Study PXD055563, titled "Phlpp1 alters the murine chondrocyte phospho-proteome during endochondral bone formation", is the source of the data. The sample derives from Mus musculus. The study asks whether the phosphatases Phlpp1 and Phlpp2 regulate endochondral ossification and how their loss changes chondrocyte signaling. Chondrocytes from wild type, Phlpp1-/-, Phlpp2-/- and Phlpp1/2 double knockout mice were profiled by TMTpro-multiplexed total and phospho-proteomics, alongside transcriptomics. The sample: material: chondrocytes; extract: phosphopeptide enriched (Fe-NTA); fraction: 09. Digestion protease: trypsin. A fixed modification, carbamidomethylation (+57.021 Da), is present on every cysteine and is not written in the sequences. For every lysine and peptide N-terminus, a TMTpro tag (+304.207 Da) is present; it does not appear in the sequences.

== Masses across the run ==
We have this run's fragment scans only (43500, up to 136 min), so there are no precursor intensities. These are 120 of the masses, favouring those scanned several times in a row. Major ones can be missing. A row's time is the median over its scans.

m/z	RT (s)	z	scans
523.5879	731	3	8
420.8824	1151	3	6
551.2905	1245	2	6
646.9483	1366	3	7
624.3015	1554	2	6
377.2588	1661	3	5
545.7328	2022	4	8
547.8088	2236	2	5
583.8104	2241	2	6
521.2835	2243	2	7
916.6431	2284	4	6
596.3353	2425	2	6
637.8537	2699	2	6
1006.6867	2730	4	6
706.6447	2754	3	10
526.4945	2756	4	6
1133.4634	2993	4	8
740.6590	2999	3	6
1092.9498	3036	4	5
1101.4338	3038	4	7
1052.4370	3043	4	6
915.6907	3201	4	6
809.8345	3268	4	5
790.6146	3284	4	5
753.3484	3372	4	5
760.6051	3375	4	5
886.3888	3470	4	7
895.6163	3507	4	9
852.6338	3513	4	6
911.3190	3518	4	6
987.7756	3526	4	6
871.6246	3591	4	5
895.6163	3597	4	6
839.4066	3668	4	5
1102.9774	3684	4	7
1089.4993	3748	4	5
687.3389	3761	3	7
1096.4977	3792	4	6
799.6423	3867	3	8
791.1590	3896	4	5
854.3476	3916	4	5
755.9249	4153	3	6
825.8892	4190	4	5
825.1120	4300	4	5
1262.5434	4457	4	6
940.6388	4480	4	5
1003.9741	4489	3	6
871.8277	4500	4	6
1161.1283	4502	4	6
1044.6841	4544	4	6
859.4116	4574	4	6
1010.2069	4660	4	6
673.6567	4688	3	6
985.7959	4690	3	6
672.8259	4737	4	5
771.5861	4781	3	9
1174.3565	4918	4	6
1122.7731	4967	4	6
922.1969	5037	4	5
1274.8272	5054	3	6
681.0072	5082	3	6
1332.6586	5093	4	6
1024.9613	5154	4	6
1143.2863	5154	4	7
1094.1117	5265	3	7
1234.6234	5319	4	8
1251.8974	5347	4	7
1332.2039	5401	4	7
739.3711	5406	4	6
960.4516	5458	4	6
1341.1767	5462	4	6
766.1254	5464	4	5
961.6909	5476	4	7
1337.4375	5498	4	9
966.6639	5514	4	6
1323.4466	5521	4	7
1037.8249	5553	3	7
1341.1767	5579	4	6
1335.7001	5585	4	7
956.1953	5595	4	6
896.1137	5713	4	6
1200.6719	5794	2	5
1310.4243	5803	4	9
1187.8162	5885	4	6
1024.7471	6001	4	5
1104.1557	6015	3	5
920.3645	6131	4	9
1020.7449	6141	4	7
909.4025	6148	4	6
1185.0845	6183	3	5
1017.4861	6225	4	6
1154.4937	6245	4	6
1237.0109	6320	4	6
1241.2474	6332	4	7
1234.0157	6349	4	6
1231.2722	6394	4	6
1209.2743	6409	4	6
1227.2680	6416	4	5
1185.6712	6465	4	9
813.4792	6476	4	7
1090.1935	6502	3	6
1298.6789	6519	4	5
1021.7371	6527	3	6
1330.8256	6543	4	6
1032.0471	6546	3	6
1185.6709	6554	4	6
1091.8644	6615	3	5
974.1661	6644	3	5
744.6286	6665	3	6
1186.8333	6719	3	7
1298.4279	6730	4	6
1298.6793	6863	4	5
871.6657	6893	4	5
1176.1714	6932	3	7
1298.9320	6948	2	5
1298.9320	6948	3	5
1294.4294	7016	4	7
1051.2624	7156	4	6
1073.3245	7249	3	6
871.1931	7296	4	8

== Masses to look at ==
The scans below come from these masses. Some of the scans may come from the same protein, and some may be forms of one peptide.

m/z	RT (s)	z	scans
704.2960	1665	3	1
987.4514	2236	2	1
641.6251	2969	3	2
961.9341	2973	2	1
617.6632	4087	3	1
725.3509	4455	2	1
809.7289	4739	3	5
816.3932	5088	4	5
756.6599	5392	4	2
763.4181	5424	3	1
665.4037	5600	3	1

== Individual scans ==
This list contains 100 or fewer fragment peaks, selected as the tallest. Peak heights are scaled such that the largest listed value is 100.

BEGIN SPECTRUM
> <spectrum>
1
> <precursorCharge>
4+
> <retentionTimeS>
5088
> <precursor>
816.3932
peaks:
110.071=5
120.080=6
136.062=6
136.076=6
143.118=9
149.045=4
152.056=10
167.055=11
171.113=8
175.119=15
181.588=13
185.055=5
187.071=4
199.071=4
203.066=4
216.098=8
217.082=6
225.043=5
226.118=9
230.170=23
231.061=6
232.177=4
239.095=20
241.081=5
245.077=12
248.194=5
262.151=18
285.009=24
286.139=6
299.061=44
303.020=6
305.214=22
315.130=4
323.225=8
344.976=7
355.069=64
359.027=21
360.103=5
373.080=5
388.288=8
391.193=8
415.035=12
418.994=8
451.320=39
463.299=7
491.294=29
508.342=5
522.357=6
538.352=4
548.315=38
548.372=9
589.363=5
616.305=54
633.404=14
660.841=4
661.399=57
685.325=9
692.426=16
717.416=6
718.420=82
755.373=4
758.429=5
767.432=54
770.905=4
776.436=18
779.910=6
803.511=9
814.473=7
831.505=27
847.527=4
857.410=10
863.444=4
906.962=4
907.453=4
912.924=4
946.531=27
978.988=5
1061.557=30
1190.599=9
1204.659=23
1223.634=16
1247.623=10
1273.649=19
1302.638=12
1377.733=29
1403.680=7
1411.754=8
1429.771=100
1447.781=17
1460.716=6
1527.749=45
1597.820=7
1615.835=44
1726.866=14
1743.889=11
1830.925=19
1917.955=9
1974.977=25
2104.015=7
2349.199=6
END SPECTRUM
Candidates:
1. WGLGLDDEGSSQGEPQSKS[+79.9663]PQESR (confidence 0.95)
Source protein: Histone lysine acetyltransferase CREBBP (Crebbp, P45481)
Labelled peaks: 143.118 -> internal GL-CO, 171.113 -> internal GL, 175.119 -> y1, 187.071 -> internal EG, 199.071 -> internal ES-H2O, 203.066 -> internal DD-CO, 216.098 -> internal SQ, 217.082 -> internal ES, 226.118 -> internal PQ, 231.061 -> internal DD, 245.077 -> internal DE, 262.151 -> y2, 286.139 -> internal GLD, 305.214 -> cleaved tag, 315.130 -> internal QGE, 360.103 -> internal DDE, 391.193 -> y3, 463.299 -> a1, 491.294 -> b1, 548.315 -> b2, 616.305 -> y5, 633.404 -> a3, 661.399 -> b3, 685.325 -> y6-H3PO4, 718.420 -> b4, 755.373 -> y10-H2O²⁺, 779.910 -> y11-H3PO4²⁺, 803.511 -> a5, 831.505 -> b5, 857.410 -> y12²⁺, 912.924 -> y13-NH3²⁺, 946.531 -> b6, 1061.557 -> b7, 1190.599 -> b8, 1204.659 -> y8-H3PO4, 1247.623 -> b9, 1302.638 -> y8, 1403.680 -> b11-H2O, 1429.771 -> y10-H3PO4, 1527.749 -> y10, 1615.835 -> y12-H3PO4, 1743.889 -> y13-H3PO4, 1830.925 -> y14-H3PO4, 1917.955 -> y15-H3PO4, 1974.977 -> y16-H3PO4, 2104.015 -> y17-H3PO4

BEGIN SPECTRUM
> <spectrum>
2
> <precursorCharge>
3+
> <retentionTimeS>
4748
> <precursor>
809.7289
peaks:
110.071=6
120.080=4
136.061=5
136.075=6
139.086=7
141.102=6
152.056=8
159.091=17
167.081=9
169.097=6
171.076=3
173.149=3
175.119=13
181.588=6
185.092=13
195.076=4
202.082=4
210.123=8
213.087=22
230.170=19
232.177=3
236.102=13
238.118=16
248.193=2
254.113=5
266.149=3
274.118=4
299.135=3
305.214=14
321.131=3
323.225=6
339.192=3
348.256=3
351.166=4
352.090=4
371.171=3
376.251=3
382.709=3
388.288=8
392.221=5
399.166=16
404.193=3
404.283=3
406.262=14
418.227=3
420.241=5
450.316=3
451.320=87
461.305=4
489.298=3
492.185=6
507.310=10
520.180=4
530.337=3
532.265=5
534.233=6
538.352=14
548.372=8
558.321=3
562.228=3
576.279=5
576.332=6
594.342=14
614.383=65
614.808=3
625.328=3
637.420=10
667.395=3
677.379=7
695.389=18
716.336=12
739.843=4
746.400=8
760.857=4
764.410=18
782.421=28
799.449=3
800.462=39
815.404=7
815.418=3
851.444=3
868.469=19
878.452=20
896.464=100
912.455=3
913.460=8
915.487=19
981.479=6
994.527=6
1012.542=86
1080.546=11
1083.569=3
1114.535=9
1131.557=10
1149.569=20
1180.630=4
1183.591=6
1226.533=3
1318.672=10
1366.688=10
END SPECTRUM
Candidates:
1. TTSTSNPSS[+79.9663]PAPDWYK (confidence 0.98)
Source protein: Transcriptional regulator ATRX (Atrx, Q61687)
Labelled peaks: 136.075 -> imm(Y), 141.102 -> internal PA-CO, 159.091 -> imm(W), 167.081 -> internal PS-H2O, 169.097 -> internal PA, 185.092 -> internal PS, 202.082 -> internal SN, 213.087 -> internal PD, 266.149 -> internal PAP, 299.135 -> internal SNP, 305.214 -> cleaved tag, 352.090 -> internal PSS[+79.9663], 392.221 -> y3-NH3²⁺, 399.166 -> internal PDW, 406.262 -> b1, 451.320 -> y1, 489.298 -> b2-H2O, 507.310 -> b2, 520.180 -> internal PSS[+79.9663]PA, 562.228 -> internal PDWY, 576.332 -> b3-H2O, 594.342 -> b3, 614.383 -> y2, 625.328 -> y8-H3PO4²⁺, 667.395 -> a4, 677.379 -> b4-H2O, 695.389 -> b4, 764.410 -> b5-H2O, 782.421 -> b5, 800.462 -> y3, 868.469 -> a6, 878.452 -> b6-H2O, 896.464 -> b6, 915.487 -> y4, 994.527 -> y5-H2O, 1012.542 -> y5, 1080.546 -> b8, 1083.569 -> y6, 1149.569 -> b9-H3PO4, 1180.630 -> y7

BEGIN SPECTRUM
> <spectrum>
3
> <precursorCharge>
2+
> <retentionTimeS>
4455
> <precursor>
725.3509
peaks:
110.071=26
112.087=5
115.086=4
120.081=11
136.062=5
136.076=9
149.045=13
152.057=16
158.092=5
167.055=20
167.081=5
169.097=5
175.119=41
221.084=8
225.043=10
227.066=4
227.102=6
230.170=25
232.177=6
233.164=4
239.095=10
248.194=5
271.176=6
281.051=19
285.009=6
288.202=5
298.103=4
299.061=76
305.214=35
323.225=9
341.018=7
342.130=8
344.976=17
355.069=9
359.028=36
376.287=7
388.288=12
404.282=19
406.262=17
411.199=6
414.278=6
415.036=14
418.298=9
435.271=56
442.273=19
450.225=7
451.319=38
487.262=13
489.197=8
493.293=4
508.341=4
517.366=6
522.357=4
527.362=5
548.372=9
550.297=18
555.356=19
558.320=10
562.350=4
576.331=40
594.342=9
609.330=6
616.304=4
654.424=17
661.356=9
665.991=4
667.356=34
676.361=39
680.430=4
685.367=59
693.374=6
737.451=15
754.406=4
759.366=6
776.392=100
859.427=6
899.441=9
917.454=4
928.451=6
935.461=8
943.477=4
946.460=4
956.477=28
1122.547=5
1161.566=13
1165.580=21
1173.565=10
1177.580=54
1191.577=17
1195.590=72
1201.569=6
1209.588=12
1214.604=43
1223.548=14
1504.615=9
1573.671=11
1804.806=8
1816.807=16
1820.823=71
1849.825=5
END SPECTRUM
Candidates:
1. TST[+79.9663]PEDFIR (confidence 0.99)
Source protein: Talin-1 (Tln1, P26039)
Labelled peaks: 112.087 -> imm(R-NH3), 120.081 -> imm(F), 158.092 -> y1-NH3, 175.119 -> y1, 271.176 -> y2-NH3, 288.202 -> y2, 305.214 -> cleaved tag, 342.130 -> internal PED, 406.262 -> b1, 435.271 -> y3, 489.197 -> internal PEDF, 493.293 -> b2, 550.297 -> y4, 576.331 -> b3-H3PO4, 676.361 -> precursor-H3PO4²⁺, 759.366 -> y6-NH3, 776.392 -> y6, 859.427 -> y7-H3PO4, 917.454 -> b6-H3PO4, 946.460 -> y8-H3PO4

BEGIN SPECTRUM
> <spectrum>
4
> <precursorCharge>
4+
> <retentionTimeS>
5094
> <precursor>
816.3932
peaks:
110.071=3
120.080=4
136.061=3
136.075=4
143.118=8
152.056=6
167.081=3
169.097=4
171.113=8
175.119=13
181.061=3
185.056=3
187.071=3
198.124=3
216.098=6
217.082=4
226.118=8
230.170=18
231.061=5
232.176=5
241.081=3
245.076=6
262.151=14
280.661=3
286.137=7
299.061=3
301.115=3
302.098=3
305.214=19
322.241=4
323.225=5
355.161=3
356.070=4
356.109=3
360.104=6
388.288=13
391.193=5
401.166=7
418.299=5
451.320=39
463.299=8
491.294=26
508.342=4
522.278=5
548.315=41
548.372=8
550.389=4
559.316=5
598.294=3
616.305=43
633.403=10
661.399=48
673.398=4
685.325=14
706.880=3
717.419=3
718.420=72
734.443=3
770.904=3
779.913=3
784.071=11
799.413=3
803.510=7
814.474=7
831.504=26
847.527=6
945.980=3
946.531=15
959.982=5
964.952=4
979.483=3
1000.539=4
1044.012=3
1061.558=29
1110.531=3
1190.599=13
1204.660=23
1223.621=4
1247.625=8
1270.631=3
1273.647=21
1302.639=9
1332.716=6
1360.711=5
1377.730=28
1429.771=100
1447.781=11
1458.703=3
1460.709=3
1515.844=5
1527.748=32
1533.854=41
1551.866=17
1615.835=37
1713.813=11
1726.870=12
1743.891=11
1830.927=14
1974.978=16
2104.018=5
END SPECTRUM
The same precursor as scan 1 and at about the same time. The peaks in common include scan 1's b8, b9, y1, y2, y3, y5, y8 and y10.
Candidates:
1. WGLGLDDEGSSQGEPQSKS[+79.9663]PQESR (confidence 0.99)
Source protein: Histone lysine acetyltransferase CREBBP (Crebbp, P45481)
Labelled peaks: 143.118 -> internal GL-CO, 171.113 -> internal GL, 175.119 -> y1, 187.071 -> internal EG, 198.124 -> internal PQ-CO, 216.098 -> internal SQ, 217.082 -> internal ES, 226.118 -> internal PQ, 231.061 -> internal DD, 245.076 -> internal DE, 262.151 -> y2, 286.137 -> internal GLD, 302.098 -> internal DEG, 305.214 -> cleaved tag, 355.161 -> internal EPQ, 360.104 -> internal DDE, 391.193 -> y3, 401.166 -> internal GLDD, 463.299 -> a1, 491.294 -> b1, 548.315 -> b2, 559.316 -> y7-H3PO4²⁺, 598.294 -> y5-H2O, 616.305 -> y5, 633.403 -> a3, 661.399 -> b3, 685.325 -> y6-H3PO4, 718.420 -> b4, 779.913 -> y11-H3PO4²⁺, 803.510 -> a5, 831.504 -> b5, 946.531 -> b6, 964.952 -> y14²⁺, 1061.558 -> b7, 1190.599 -> b8, 1204.660 -> y8-H3PO4, 1247.625 -> b9, 1302.639 -> y8, 1332.716 -> y9-H3PO4, 1429.771 -> y10-H3PO4, 1527.748 -> y10, 1615.835 -> y12-H3PO4, 1713.813 -> y12, 1743.891 -> y13-H3PO4, 1830.927 -> y14-H3PO4, 1974.978 -> y16-H3PO4, 2104.018 -> y17-H3PO4

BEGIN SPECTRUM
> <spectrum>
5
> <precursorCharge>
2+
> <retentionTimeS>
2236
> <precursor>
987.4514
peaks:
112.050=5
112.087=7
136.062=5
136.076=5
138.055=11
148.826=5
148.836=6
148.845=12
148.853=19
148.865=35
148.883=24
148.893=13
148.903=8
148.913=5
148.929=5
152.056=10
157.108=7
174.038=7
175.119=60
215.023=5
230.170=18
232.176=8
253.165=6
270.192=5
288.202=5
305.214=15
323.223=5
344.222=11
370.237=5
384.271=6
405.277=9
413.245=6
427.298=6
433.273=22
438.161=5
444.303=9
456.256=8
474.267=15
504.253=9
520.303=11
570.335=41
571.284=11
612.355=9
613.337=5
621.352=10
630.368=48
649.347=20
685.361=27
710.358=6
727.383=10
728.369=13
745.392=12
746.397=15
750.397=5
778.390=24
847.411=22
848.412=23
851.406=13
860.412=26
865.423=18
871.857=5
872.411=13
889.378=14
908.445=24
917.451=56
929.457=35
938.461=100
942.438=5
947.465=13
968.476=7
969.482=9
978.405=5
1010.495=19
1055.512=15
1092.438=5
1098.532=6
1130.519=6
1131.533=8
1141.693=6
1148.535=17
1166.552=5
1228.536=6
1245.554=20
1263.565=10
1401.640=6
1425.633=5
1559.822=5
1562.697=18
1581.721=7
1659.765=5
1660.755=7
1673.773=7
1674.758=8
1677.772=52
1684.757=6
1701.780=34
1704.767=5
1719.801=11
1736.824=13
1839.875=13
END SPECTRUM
Candidates:
1. QSEES[+79.9663]PADDGELRR selected as M+1 (confidence 0.98)
Source protein: Transcriptional regulator ATRX (Atrx, Q61687)
Labelled peaks: 112.087 -> imm(R-NH3), 157.108 -> y1-H2O, 175.119 -> y1, 305.214 -> cleaved tag, 405.277 -> a1, 433.273 -> b1, 444.303 -> y3, 456.256 -> internal GELR, 520.303 -> b2, 612.355 -> y5-H2O, 613.337 -> y5-NH3, 621.352 -> a3, 630.368 -> y5, 649.347 -> b3, 727.383 -> y6-H2O, 728.369 -> y6-NH3, 745.392 -> y6, 746.397 -> y6 isotope, 750.397 -> a4, 778.390 -> b4, 847.411 -> b5-H3PO4, 848.412 -> b5-H3PO4 isotope, 860.412 -> y7, 1010.495 -> y9-H2O, 1130.519 -> b8-H3PO4, 1245.554 -> b9-H3PO4

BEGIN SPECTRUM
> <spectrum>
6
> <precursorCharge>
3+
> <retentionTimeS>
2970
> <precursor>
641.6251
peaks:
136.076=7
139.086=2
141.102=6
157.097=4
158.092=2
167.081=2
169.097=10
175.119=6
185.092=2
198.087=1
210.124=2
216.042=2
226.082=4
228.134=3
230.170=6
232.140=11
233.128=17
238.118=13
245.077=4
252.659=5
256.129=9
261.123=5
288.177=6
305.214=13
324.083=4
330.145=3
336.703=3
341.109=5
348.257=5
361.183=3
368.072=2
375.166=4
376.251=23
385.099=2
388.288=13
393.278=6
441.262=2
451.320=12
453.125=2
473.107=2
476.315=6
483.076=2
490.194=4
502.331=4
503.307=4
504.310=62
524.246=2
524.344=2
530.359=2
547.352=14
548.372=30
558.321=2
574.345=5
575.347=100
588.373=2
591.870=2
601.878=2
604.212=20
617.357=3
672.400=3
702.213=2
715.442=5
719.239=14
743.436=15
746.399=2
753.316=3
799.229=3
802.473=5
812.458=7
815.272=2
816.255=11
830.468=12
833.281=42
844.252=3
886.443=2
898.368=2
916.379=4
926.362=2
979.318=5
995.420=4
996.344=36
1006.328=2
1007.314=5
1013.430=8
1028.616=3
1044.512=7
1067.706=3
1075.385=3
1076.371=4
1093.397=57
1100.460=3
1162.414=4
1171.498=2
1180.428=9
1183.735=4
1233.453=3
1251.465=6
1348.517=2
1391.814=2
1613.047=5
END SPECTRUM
Candidates:
1. AQAPASPYNDY[+79.9663]EGR (confidence 0.99)
Source protein: Retinoic acid-induced protein 3 (Gprc5a, Q8BHL4)
Labelled peaks: 136.076 -> imm(Y), 141.102 -> internal AP-CO, 157.097 -> internal SP-CO, 158.092 -> y1-NH3, 167.081 -> internal SP-H2O, 169.097 -> internal AP, 175.119 -> y1, 185.092 -> internal SP, 216.042 -> imm(Y(ph)), 232.140 -> y2, 233.128 -> internal PY-CO, 238.118 -> internal PAS-H2O, 256.129 -> internal PAS, 261.123 -> internal PY, 305.214 -> cleaved tag, 348.257 -> a1, 361.183 -> y3, 375.166 -> internal PYN, 376.251 -> b1, 473.107 -> internal NDY[+79.9663], 476.315 -> a2, 490.194 -> internal PYND, 504.310 -> b2, 547.352 -> a3, 558.321 -> b3-NH3, 575.347 -> b3, 604.212 -> y4, 672.400 -> b4, 702.213 -> y5-NH3, 715.442 -> a5, 719.239 -> y5, 743.436 -> b5, 802.473 -> a6, 812.458 -> b6-H2O, 815.272 -> y6-H2O, 816.255 -> y6-NH3, 830.468 -> b6, 833.281 -> y6, 979.318 -> y7-NH3, 996.344 -> y7, 1075.385 -> y8-H2O, 1076.371 -> y8-NH3, 1093.397 -> y8, 1162.414 -> y9-H2O, 1180.428 -> y9, 1233.453 -> y10-H2O, 1251.465 -> y10, 1348.517 -> y11

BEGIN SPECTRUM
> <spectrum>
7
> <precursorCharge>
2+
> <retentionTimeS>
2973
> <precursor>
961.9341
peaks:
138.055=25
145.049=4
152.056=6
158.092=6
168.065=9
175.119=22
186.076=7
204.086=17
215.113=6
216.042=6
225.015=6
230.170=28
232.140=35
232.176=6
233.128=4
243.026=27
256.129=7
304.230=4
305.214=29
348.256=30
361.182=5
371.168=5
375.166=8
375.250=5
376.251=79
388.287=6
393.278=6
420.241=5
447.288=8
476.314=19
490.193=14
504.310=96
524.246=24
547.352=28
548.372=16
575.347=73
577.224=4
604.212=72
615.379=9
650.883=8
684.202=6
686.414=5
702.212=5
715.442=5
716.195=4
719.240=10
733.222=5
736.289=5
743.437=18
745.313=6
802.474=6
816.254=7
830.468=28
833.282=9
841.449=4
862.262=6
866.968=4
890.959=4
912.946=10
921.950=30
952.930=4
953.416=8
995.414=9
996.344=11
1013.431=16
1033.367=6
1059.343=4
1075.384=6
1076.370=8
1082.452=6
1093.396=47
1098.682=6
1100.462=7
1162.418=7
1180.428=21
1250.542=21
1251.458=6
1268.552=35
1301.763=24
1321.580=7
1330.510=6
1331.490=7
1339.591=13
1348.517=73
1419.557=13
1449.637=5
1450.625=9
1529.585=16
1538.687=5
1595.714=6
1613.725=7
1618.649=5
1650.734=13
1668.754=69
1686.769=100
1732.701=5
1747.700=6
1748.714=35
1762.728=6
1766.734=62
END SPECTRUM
The same neutral mass as scan 6, in a different charge state and at about the same time. Recurring here: that scan's y4, y5, y6, y7, y8, y9, y10 and y11.
Candidates:
1. AQAPASPYNDY[+79.9663]EGR (confidence 0.99)
Source protein: Retinoic acid-induced protein 3 (Gprc5a, Q8BHL4)
Labelled peaks: 158.092 -> y1-NH3, 175.119 -> y1, 215.113 -> y2-NH3, 216.042 -> imm(Y(ph)), 232.140 -> y2, 256.129 -> internal PAS, 305.214 -> cleaved tag, 348.256 -> a1, 361.182 -> y3, 375.166 -> internal PYN, 376.251 -> b1, 476.314 -> a2, 490.193 -> internal PYND, 504.310 -> b2, 547.352 -> a3, 575.347 -> b3, 604.212 -> y4, 702.212 -> y5-NH3, 715.442 -> a5, 719.240 -> y5, 733.222 -> internal PYNDY[+79.9663], 743.437 -> b5, 802.474 -> a6, 816.254 -> y6-NH3, 830.468 -> b6, 833.282 -> y6, 862.262 -> internal PYNDY[+79.9663]E, 912.946 -> precursor-H3PO4²⁺, 952.930 -> precursor-H2O²⁺, 953.416 -> precursor-NH3²⁺, 996.344 -> y7, 1075.384 -> y8-H2O, 1076.370 -> y8-NH3, 1093.396 -> y8, 1162.418 -> y9-H2O, 1180.428 -> y9, 1251.458 -> y10, 1330.510 -> y11-H2O, 1331.490 -> y11-NH3, 1348.517 -> y11, 1419.557 -> y12

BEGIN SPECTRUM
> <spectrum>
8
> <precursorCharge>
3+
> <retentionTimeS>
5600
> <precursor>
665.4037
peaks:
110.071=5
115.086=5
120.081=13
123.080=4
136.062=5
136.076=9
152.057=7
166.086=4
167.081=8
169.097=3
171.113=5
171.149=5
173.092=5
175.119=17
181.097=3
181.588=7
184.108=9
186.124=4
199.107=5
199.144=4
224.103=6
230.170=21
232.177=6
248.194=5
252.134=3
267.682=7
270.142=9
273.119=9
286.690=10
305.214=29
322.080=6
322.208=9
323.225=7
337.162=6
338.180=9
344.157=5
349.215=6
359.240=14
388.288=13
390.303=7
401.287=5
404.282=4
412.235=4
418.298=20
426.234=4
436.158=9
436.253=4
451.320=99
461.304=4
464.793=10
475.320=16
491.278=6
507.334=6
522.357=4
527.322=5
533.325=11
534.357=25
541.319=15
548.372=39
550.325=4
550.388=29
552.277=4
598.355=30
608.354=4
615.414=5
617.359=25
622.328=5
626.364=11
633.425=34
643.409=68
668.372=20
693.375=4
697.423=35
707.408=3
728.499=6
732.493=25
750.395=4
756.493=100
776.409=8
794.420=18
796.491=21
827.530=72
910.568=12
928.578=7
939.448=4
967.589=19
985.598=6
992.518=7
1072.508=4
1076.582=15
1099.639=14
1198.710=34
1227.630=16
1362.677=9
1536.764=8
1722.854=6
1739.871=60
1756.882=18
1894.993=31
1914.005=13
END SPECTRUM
Candidates:
1. LGPALATGNVVVM[+15.9949]K (confidence 0.99)
Source protein: Aldehyde dehydrogenase, mitochondrial (Aldh2, P47738)
Labelled peaks: 273.119 -> internal TGN, 305.214 -> cleaved tag, 344.157 -> internal ATGN, 349.215 -> y3²⁺, 390.303 -> a1, 418.298 -> b1, 451.320 -> y1, 475.320 -> b2, 534.357 -> y2-CH4SO, 598.355 -> y2, 615.414 -> a4, 633.425 -> y3-CH4SO, 643.409 -> b4, 697.423 -> y3, 728.499 -> a5, 732.493 -> y4-CH4SO, 756.493 -> b5, 796.491 -> y4, 827.530 -> b6, 910.568 -> b7-H2O, 928.578 -> b7, 967.589 -> b8-H2O, 985.598 -> b8, 1099.639 -> b9, 1198.710 -> b10

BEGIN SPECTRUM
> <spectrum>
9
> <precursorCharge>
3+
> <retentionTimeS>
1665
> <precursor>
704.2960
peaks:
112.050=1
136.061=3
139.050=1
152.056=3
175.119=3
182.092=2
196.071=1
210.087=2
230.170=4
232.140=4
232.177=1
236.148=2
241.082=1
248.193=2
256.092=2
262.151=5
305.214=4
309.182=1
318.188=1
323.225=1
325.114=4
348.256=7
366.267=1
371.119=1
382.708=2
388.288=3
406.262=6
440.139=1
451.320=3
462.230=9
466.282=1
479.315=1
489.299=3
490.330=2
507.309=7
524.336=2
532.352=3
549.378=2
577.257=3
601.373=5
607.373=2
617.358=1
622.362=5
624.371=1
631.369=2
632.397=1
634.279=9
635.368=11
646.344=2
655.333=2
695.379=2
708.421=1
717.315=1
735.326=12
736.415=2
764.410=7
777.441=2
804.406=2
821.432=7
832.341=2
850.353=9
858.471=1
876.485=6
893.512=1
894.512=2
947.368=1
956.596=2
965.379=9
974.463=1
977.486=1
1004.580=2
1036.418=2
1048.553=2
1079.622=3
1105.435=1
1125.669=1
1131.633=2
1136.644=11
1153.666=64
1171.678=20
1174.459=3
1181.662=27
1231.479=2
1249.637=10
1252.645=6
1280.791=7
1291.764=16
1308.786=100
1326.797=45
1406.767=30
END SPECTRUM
Candidates:
1. TTQEGSS[+79.9663]ADDTGDTEGR (confidence 0.65)
2. TTQEGS[+79.9663]SADDTGDTEGR (confidence 0.30)
These differ only in where the modification sits.
Source protein: Transcriptional regulator ATRX (Atrx, Q61687)
Labelled peaks (top candidate): 175.119 -> y1, 232.140 -> y2, 305.214 -> cleaved tag, 406.262 -> b1, 462.230 -> y4, 479.315 -> a2, 489.299 -> b2-H2O, 507.309 -> b2, 577.257 -> y5, 607.373 -> a3, 617.358 -> b3-H2O, 634.279 -> y6, 635.368 -> b3, 717.315 -> y7-H2O, 735.326 -> y7, 736.415 -> a4, 764.410 -> b4, 804.406 -> b5-NH3, 821.432 -> b5, 832.341 -> y8-H2O, 850.353 -> y8, 947.368 -> y9-H2O, 965.379 -> y9, 977.486 -> b7-H3PO4, 1036.418 -> y10, 1105.435 -> y11-H3PO4

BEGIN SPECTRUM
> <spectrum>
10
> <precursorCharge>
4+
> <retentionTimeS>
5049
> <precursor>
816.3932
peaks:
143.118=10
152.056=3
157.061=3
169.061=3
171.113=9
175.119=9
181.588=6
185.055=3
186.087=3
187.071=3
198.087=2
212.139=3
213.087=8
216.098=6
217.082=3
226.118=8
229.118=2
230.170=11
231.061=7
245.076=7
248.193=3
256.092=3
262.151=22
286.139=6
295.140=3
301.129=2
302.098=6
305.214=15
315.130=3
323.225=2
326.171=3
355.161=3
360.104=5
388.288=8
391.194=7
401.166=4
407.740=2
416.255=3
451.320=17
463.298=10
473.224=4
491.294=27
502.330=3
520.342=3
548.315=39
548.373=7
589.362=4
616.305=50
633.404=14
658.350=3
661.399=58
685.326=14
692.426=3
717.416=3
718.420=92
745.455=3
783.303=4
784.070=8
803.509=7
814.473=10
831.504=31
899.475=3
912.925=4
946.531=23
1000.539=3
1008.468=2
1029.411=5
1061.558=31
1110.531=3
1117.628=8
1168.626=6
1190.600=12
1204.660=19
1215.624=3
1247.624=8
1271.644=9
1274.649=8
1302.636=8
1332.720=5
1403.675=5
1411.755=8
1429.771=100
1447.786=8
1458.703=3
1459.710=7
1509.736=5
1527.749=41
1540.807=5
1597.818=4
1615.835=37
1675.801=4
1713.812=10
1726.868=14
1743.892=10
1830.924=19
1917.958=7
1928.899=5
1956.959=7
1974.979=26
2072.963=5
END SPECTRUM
Same precursor as scan 1. Shared peaks include that scan's b8, b9, y1, y2, y3, y5, y8 and y10.
Candidates:
1. WGLGLDDEGSSQGEPQSKS[+79.9663]PQESR (confidence 0.99)
Source protein: Histone lysine acetyltransferase CREBBP (Crebbp, P45481)
Labelled peaks: 143.118 -> internal GL-CO, 169.061 -> internal EG-H2O, 171.113 -> internal GL, 175.119 -> y1, 186.087 -> internal QG, 187.071 -> internal EG, 198.087 -> internal SQ-H2O, 216.098 -> internal SQ, 217.082 -> internal ES, 226.118 -> internal PQ, 229.118 -> internal LD, 231.061 -> internal DD, 245.076 -> internal DE, 262.151 -> y2, 286.139 -> internal GLD, 302.098 -> internal DEG, 305.214 -> cleaved tag, 315.130 -> internal QGE, 355.161 -> internal EPQ, 360.104 -> internal DDE, 391.194 -> y3, 401.166 -> internal GLDD, 463.298 -> a1, 491.294 -> b1, 502.330 -> internal SK-H2O, 520.342 -> internal SK, 548.315 -> b2, 616.305 -> y5, 633.404 -> a3, 661.399 -> b3, 685.326 -> y6-H3PO4, 718.420 -> b4, 745.455 -> internal PQSK, 783.303 -> y6, 803.509 -> a5, 831.504 -> b5, 912.925 -> y13-NH3²⁺, 946.531 -> b6, 1008.468 -> y15²⁺, 1061.558 -> b7, 1117.628 -> y7-H3PO4, 1190.600 -> b8, 1204.660 -> y8-H3PO4, 1247.624 -> b9, 1302.636 -> y8, 1332.720 -> y9-H3PO4, 1403.675 -> b11-H2O, 1429.771 -> y10-H3PO4, 1509.736 -> y10-H2O, 1527.749 -> y10, 1615.835 -> y12-H3PO4, 1713.812 -> y12, 1743.892 -> y13-H3PO4, 1830.924 -> y14-H3PO4, 1917.958 -> y15-H3PO4, 1928.899 -> y14, 1974.979 -> y16-H3PO4, 2072.963 -> y16

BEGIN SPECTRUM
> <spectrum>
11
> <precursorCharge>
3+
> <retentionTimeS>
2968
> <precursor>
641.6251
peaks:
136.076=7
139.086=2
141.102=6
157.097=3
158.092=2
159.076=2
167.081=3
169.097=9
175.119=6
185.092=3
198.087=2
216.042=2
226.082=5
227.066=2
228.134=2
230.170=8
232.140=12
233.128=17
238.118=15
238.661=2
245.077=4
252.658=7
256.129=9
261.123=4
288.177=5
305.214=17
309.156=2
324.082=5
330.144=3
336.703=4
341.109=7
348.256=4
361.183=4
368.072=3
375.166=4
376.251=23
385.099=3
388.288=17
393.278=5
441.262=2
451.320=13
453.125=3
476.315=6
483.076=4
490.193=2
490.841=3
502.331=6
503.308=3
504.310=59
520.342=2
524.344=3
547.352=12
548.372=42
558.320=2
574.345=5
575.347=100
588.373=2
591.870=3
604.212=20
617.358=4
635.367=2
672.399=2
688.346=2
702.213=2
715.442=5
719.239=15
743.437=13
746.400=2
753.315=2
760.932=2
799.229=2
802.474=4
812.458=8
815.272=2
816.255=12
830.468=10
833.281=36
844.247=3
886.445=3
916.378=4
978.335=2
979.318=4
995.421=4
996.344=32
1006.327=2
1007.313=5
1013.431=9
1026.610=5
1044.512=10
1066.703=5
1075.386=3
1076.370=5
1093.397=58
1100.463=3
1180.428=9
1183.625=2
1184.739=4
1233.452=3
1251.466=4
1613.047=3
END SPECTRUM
The same precursor as scan 6 and at about the same time. Recurring here: that scan's y3, y4, y5, y6, y7, y8, y9 and y10.
Candidates:
1. AQAPASPYNDY[+79.9663]EGR (confidence 0.99)
Source protein: Retinoic acid-induced protein 3 (Gprc5a, Q8BHL4)
Labelled peaks: 136.076 -> imm(Y), 141.102 -> internal AP-CO, 157.097 -> internal SP-CO, 158.092 -> y1-NH3, 159.076 -> internal AS, 167.081 -> internal SP-H2O, 169.097 -> internal AP, 175.119 -> y1, 185.092 -> internal SP, 216.042 -> imm(Y(ph)), 232.140 -> y2, 233.128 -> internal PY-CO, 238.118 -> internal PAS-H2O, 256.129 -> internal PAS, 261.123 -> internal PY, 305.214 -> cleaved tag, 348.256 -> a1, 361.183 -> y3, 375.166 -> internal PYN, 376.251 -> b1, 476.315 -> a2, 490.193 -> internal PYND, 504.310 -> b2, 547.352 -> a3, 558.320 -> b3-NH3, 575.347 -> b3, 604.212 -> y4, 672.399 -> b4, 702.213 -> y5-NH3, 715.442 -> a5, 719.239 -> y5, 743.437 -> b5, 802.474 -> a6, 812.458 -> b6-H2O, 815.272 -> y6-H2O, 816.255 -> y6-NH3, 830.468 -> b6, 833.281 -> y6, 978.335 -> y7-H2O, 979.318 -> y7-NH3, 996.344 -> y7, 1075.386 -> y8-H2O, 1076.370 -> y8-NH3, 1093.397 -> y8, 1180.428 -> y9, 1233.452 -> y10-H2O, 1251.466 -> y10

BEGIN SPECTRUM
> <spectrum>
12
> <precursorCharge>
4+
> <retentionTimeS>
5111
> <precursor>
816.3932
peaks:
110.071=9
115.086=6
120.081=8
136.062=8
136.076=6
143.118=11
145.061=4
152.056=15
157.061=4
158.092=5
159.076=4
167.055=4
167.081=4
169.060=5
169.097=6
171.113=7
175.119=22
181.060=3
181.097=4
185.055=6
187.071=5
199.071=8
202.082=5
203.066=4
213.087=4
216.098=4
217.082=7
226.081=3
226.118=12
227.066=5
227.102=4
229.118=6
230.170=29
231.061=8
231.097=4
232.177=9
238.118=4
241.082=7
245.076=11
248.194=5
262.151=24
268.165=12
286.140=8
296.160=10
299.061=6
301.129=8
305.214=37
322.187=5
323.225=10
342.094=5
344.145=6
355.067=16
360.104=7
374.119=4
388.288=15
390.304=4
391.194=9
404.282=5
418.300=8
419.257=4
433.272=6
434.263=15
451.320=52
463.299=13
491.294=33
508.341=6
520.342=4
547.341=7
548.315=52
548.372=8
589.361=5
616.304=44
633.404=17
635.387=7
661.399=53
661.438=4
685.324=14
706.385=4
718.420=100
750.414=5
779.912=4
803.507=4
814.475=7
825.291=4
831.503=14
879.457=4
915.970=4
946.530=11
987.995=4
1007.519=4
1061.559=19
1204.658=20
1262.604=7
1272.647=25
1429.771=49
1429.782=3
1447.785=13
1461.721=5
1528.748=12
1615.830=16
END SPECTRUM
Same precursor as scan 1 and at about the same time. Recurring here: scan 1's b4, b5, b6, b7, y1, y2, y3 and y5.
Candidates:
1. WGLGLDDEGSSQGEPQSKS[+79.9663]PQESR (confidence 0.98)
Source protein: Histone lysine acetyltransferase CREBBP (Crebbp, P45481)
Labelled peaks: 143.118 -> internal GL-CO, 145.061 -> internal GS, 158.092 -> y1-NH3, 159.076 -> internal EG-CO, 169.060 -> internal EG-H2O, 171.113 -> internal GL, 175.119 -> y1, 187.071 -> internal EG, 199.071 -> internal ES-H2O, 203.066 -> internal DD-CO, 216.098 -> internal SQ, 217.082 -> internal ES, 226.118 -> internal PQ, 227.066 -> internal DE-H2O, 227.102 -> internal EP, 229.118 -> internal LD, 231.061 -> internal DD, 245.076 -> internal DE, 262.151 -> y2, 286.140 -> internal GLD, 305.214 -> cleaved tag, 342.094 -> internal DDE-H2O, 344.145 -> internal LDD, 360.104 -> internal DDE, 391.194 -> y3, 463.299 -> a1, 491.294 -> b1, 520.342 -> internal SK, 548.315 -> b2, 616.304 -> y5, 633.404 -> a3, 661.399 -> b3, 685.324 -> y6-H3PO4, 718.420 -> b4, 779.912 -> y11-H3PO4²⁺, 803.507 -> a5, 831.503 -> b5, 915.970 -> y14-H3PO4²⁺, 946.530 -> b6, 987.995 -> y16-H3PO4²⁺, 1061.559 -> b7, 1204.658 -> y8-H3PO4, 1429.771 -> y10-H3PO4, 1615.830 -> y12-H3PO4

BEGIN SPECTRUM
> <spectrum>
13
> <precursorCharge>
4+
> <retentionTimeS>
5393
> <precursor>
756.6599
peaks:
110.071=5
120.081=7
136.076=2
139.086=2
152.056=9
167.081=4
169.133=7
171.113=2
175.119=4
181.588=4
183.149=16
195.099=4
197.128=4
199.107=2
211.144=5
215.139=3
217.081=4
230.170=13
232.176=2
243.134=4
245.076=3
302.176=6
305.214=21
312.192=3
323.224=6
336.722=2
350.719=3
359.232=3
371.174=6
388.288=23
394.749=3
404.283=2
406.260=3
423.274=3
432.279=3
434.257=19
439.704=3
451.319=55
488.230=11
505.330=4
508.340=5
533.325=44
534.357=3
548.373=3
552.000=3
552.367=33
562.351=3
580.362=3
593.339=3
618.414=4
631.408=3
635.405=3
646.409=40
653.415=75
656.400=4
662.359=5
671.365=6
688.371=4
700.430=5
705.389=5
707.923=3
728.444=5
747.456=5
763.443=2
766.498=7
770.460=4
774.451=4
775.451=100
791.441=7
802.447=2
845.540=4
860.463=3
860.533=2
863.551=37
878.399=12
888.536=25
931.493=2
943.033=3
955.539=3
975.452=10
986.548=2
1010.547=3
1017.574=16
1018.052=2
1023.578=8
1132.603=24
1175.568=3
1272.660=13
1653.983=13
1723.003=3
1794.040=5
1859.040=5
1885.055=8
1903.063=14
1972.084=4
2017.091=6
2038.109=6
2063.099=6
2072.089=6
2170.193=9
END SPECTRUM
Candidates:
1. EVIEIEDAS[+79.9663]PTKCPITTK (confidence 0.99)
Source protein: Transcriptional regulator ATRX (Atrx, Q61687)
Labelled peaks: 171.113 -> internal PT-CO, 183.149 -> internal PI-CO, 197.128 -> internal IT-H2O, 199.107 -> internal PT, 211.144 -> internal PI, 215.139 -> internal IT, 217.081 -> internal ED-CO, 243.134 -> internal IE, 245.076 -> internal ED, 305.214 -> cleaved tag, 312.192 -> internal PIT, 371.174 -> internal CPI, 406.260 -> a1, 423.274 -> y5-H2O²⁺, 432.279 -> y5²⁺, 434.257 -> b1, 451.319 -> y1, 505.330 -> a2, 533.325 -> b2, 534.357 -> y2-H2O, 552.000 -> y9³⁺, 552.367 -> y2, 593.339 -> internal KC, 618.414 -> a3, 631.408 -> internal PTK, 635.405 -> y3-H2O, 646.409 -> b3, 653.415 -> y3, 728.444 -> y7²⁺, 747.456 -> a4, 766.498 -> y4, 770.460 -> y8-NH3²⁺, 775.451 -> b4, 791.441 -> internal PTKC, 845.540 -> y5-H2O, 863.551 -> y5, 888.536 -> b5, 1017.574 -> b6, 1023.578 -> y6, 1132.603 -> b7, 1272.660 -> b9-H3PO4, 1653.983 -> y9, 1723.003 -> y10-H3PO4, 1794.040 -> y11-H3PO4, 1903.063 -> b12-H3PO4, 2038.109 -> y13-H3PO4, 2063.099 -> b13-H3PO4

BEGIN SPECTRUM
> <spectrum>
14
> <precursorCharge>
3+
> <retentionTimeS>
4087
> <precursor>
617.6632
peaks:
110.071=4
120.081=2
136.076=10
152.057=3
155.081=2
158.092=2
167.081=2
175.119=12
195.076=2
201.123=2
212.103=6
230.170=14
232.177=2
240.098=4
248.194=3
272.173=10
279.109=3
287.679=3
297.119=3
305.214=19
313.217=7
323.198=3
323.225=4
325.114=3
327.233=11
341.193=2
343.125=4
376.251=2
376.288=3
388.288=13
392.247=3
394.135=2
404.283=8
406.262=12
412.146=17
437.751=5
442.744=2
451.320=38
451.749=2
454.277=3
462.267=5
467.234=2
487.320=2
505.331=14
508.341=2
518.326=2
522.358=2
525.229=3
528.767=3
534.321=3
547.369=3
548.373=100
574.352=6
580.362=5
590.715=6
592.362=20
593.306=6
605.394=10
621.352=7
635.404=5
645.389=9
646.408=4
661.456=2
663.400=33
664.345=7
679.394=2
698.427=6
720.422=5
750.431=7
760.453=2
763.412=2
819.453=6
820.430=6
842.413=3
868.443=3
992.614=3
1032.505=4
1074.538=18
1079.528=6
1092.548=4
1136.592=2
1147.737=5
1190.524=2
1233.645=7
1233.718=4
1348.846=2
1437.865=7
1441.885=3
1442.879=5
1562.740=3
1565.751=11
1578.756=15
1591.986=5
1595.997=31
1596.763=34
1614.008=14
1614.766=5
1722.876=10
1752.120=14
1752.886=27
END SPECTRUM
Candidates:
1. TVSASS[+79.9663]TGDLPK (confidence 0.80)
2. TVSASST[+79.9663]GDLPK (confidence 0.20)
These differ only in where the modification sits.
Source protein: SRSF protein kinase 2 (Srpk2, O54781)
Labelled peaks (top candidate): 305.214 -> cleaved tag, 406.262 -> b1, 451.320 -> y1, 487.320 -> b2-H2O, 505.331 -> b2, 548.373 -> y2, 574.352 -> b3-H2O, 592.362 -> b3, 635.404 -> a4, 645.389 -> b4-H2O, 661.456 -> y3, 663.400 -> b4, 750.431 -> b5, 819.453 -> b6-H3PO4, 1092.548 -> b9-H3PO4, 1190.524 -> b9

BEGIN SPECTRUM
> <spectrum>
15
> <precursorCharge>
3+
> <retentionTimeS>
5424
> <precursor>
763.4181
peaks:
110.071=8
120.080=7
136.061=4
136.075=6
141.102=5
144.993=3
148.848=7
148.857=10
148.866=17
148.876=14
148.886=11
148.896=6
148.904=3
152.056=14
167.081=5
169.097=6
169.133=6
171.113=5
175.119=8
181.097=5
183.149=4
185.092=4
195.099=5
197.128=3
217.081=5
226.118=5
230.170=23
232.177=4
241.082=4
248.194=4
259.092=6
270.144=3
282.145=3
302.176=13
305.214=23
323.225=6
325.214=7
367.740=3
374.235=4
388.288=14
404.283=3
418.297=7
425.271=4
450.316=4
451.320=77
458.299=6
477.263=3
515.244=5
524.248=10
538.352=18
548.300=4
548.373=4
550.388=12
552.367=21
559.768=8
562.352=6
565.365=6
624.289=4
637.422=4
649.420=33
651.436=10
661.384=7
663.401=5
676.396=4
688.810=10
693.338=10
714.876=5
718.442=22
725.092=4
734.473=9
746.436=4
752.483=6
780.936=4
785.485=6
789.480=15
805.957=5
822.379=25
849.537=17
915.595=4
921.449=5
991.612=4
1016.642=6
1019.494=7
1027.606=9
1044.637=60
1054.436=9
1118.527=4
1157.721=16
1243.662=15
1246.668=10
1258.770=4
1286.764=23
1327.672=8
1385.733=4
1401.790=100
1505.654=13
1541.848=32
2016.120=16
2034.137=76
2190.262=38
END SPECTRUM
Candidates:
1. LREVIEIEDAS[+79.9663]PTK (confidence 0.99)
Source protein: Transcriptional regulator ATRX (Atrx, Q61687)
Labelled peaks: 305.214 -> cleaved tag, 325.214 -> y3²⁺, 418.297 -> b1, 451.320 -> y1, 458.299 -> b5²⁺, 552.367 -> y2, 649.420 -> y3, 718.442 -> y4-H3PO4, 785.485 -> b4-NH3, 789.480 -> y5-H3PO4, 915.595 -> b5, 1016.642 -> a6, 1027.606 -> b6-NH3, 1044.637 -> b6, 1157.721 -> b7, 1258.770 -> a8, 1286.764 -> b8, 1401.790 -> b9, 1541.848 -> b11-H3PO4

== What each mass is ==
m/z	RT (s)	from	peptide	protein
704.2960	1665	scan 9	TTQEGSS[+79.9663]ADDTGDTEGR (site uncertain)	Atrx
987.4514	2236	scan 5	QSEES[+79.9663]PADDGELRR selected as M+1	Atrx
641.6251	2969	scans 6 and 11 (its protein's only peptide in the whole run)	AQAPASPYNDY[+79.9663]EGR	Gprc5a (rests on one peptide)
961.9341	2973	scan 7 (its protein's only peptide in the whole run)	AQAPASPYNDY[+79.9663]EGR	Gprc5a (rests on one peptide)
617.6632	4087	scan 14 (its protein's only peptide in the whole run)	TVSASS[+79.9663]TGDLPK (site uncertain)	Srpk2 (rests on one peptide)
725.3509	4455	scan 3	TST[+79.9663]PEDFIR	Tln1
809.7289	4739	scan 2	TTSTSNPSS[+79.9663]PAPDWYK	Atrx
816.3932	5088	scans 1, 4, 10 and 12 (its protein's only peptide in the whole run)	WGLGLDDEGSSQGEPQSKS[+79.9663]PQESR	Crebbp (rests on one peptide)
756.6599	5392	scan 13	EVIEIEDAS[+79.9663]PTKCPITTK	Atrx
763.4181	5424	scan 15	LREVIEIEDAS[+79.9663]PTK	Atrx
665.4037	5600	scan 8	LGPALATGNVVVM[+15.9949]K	Aldh2

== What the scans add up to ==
- Scans 2, 5, 9, 13 and 15: 5 peptides of Transcriptional regulator ATRX (Atrx, Q61687). These scans cover residues 849-865, 1286-1299, 1502-1521 and 1971-1986 of its 2476 residues.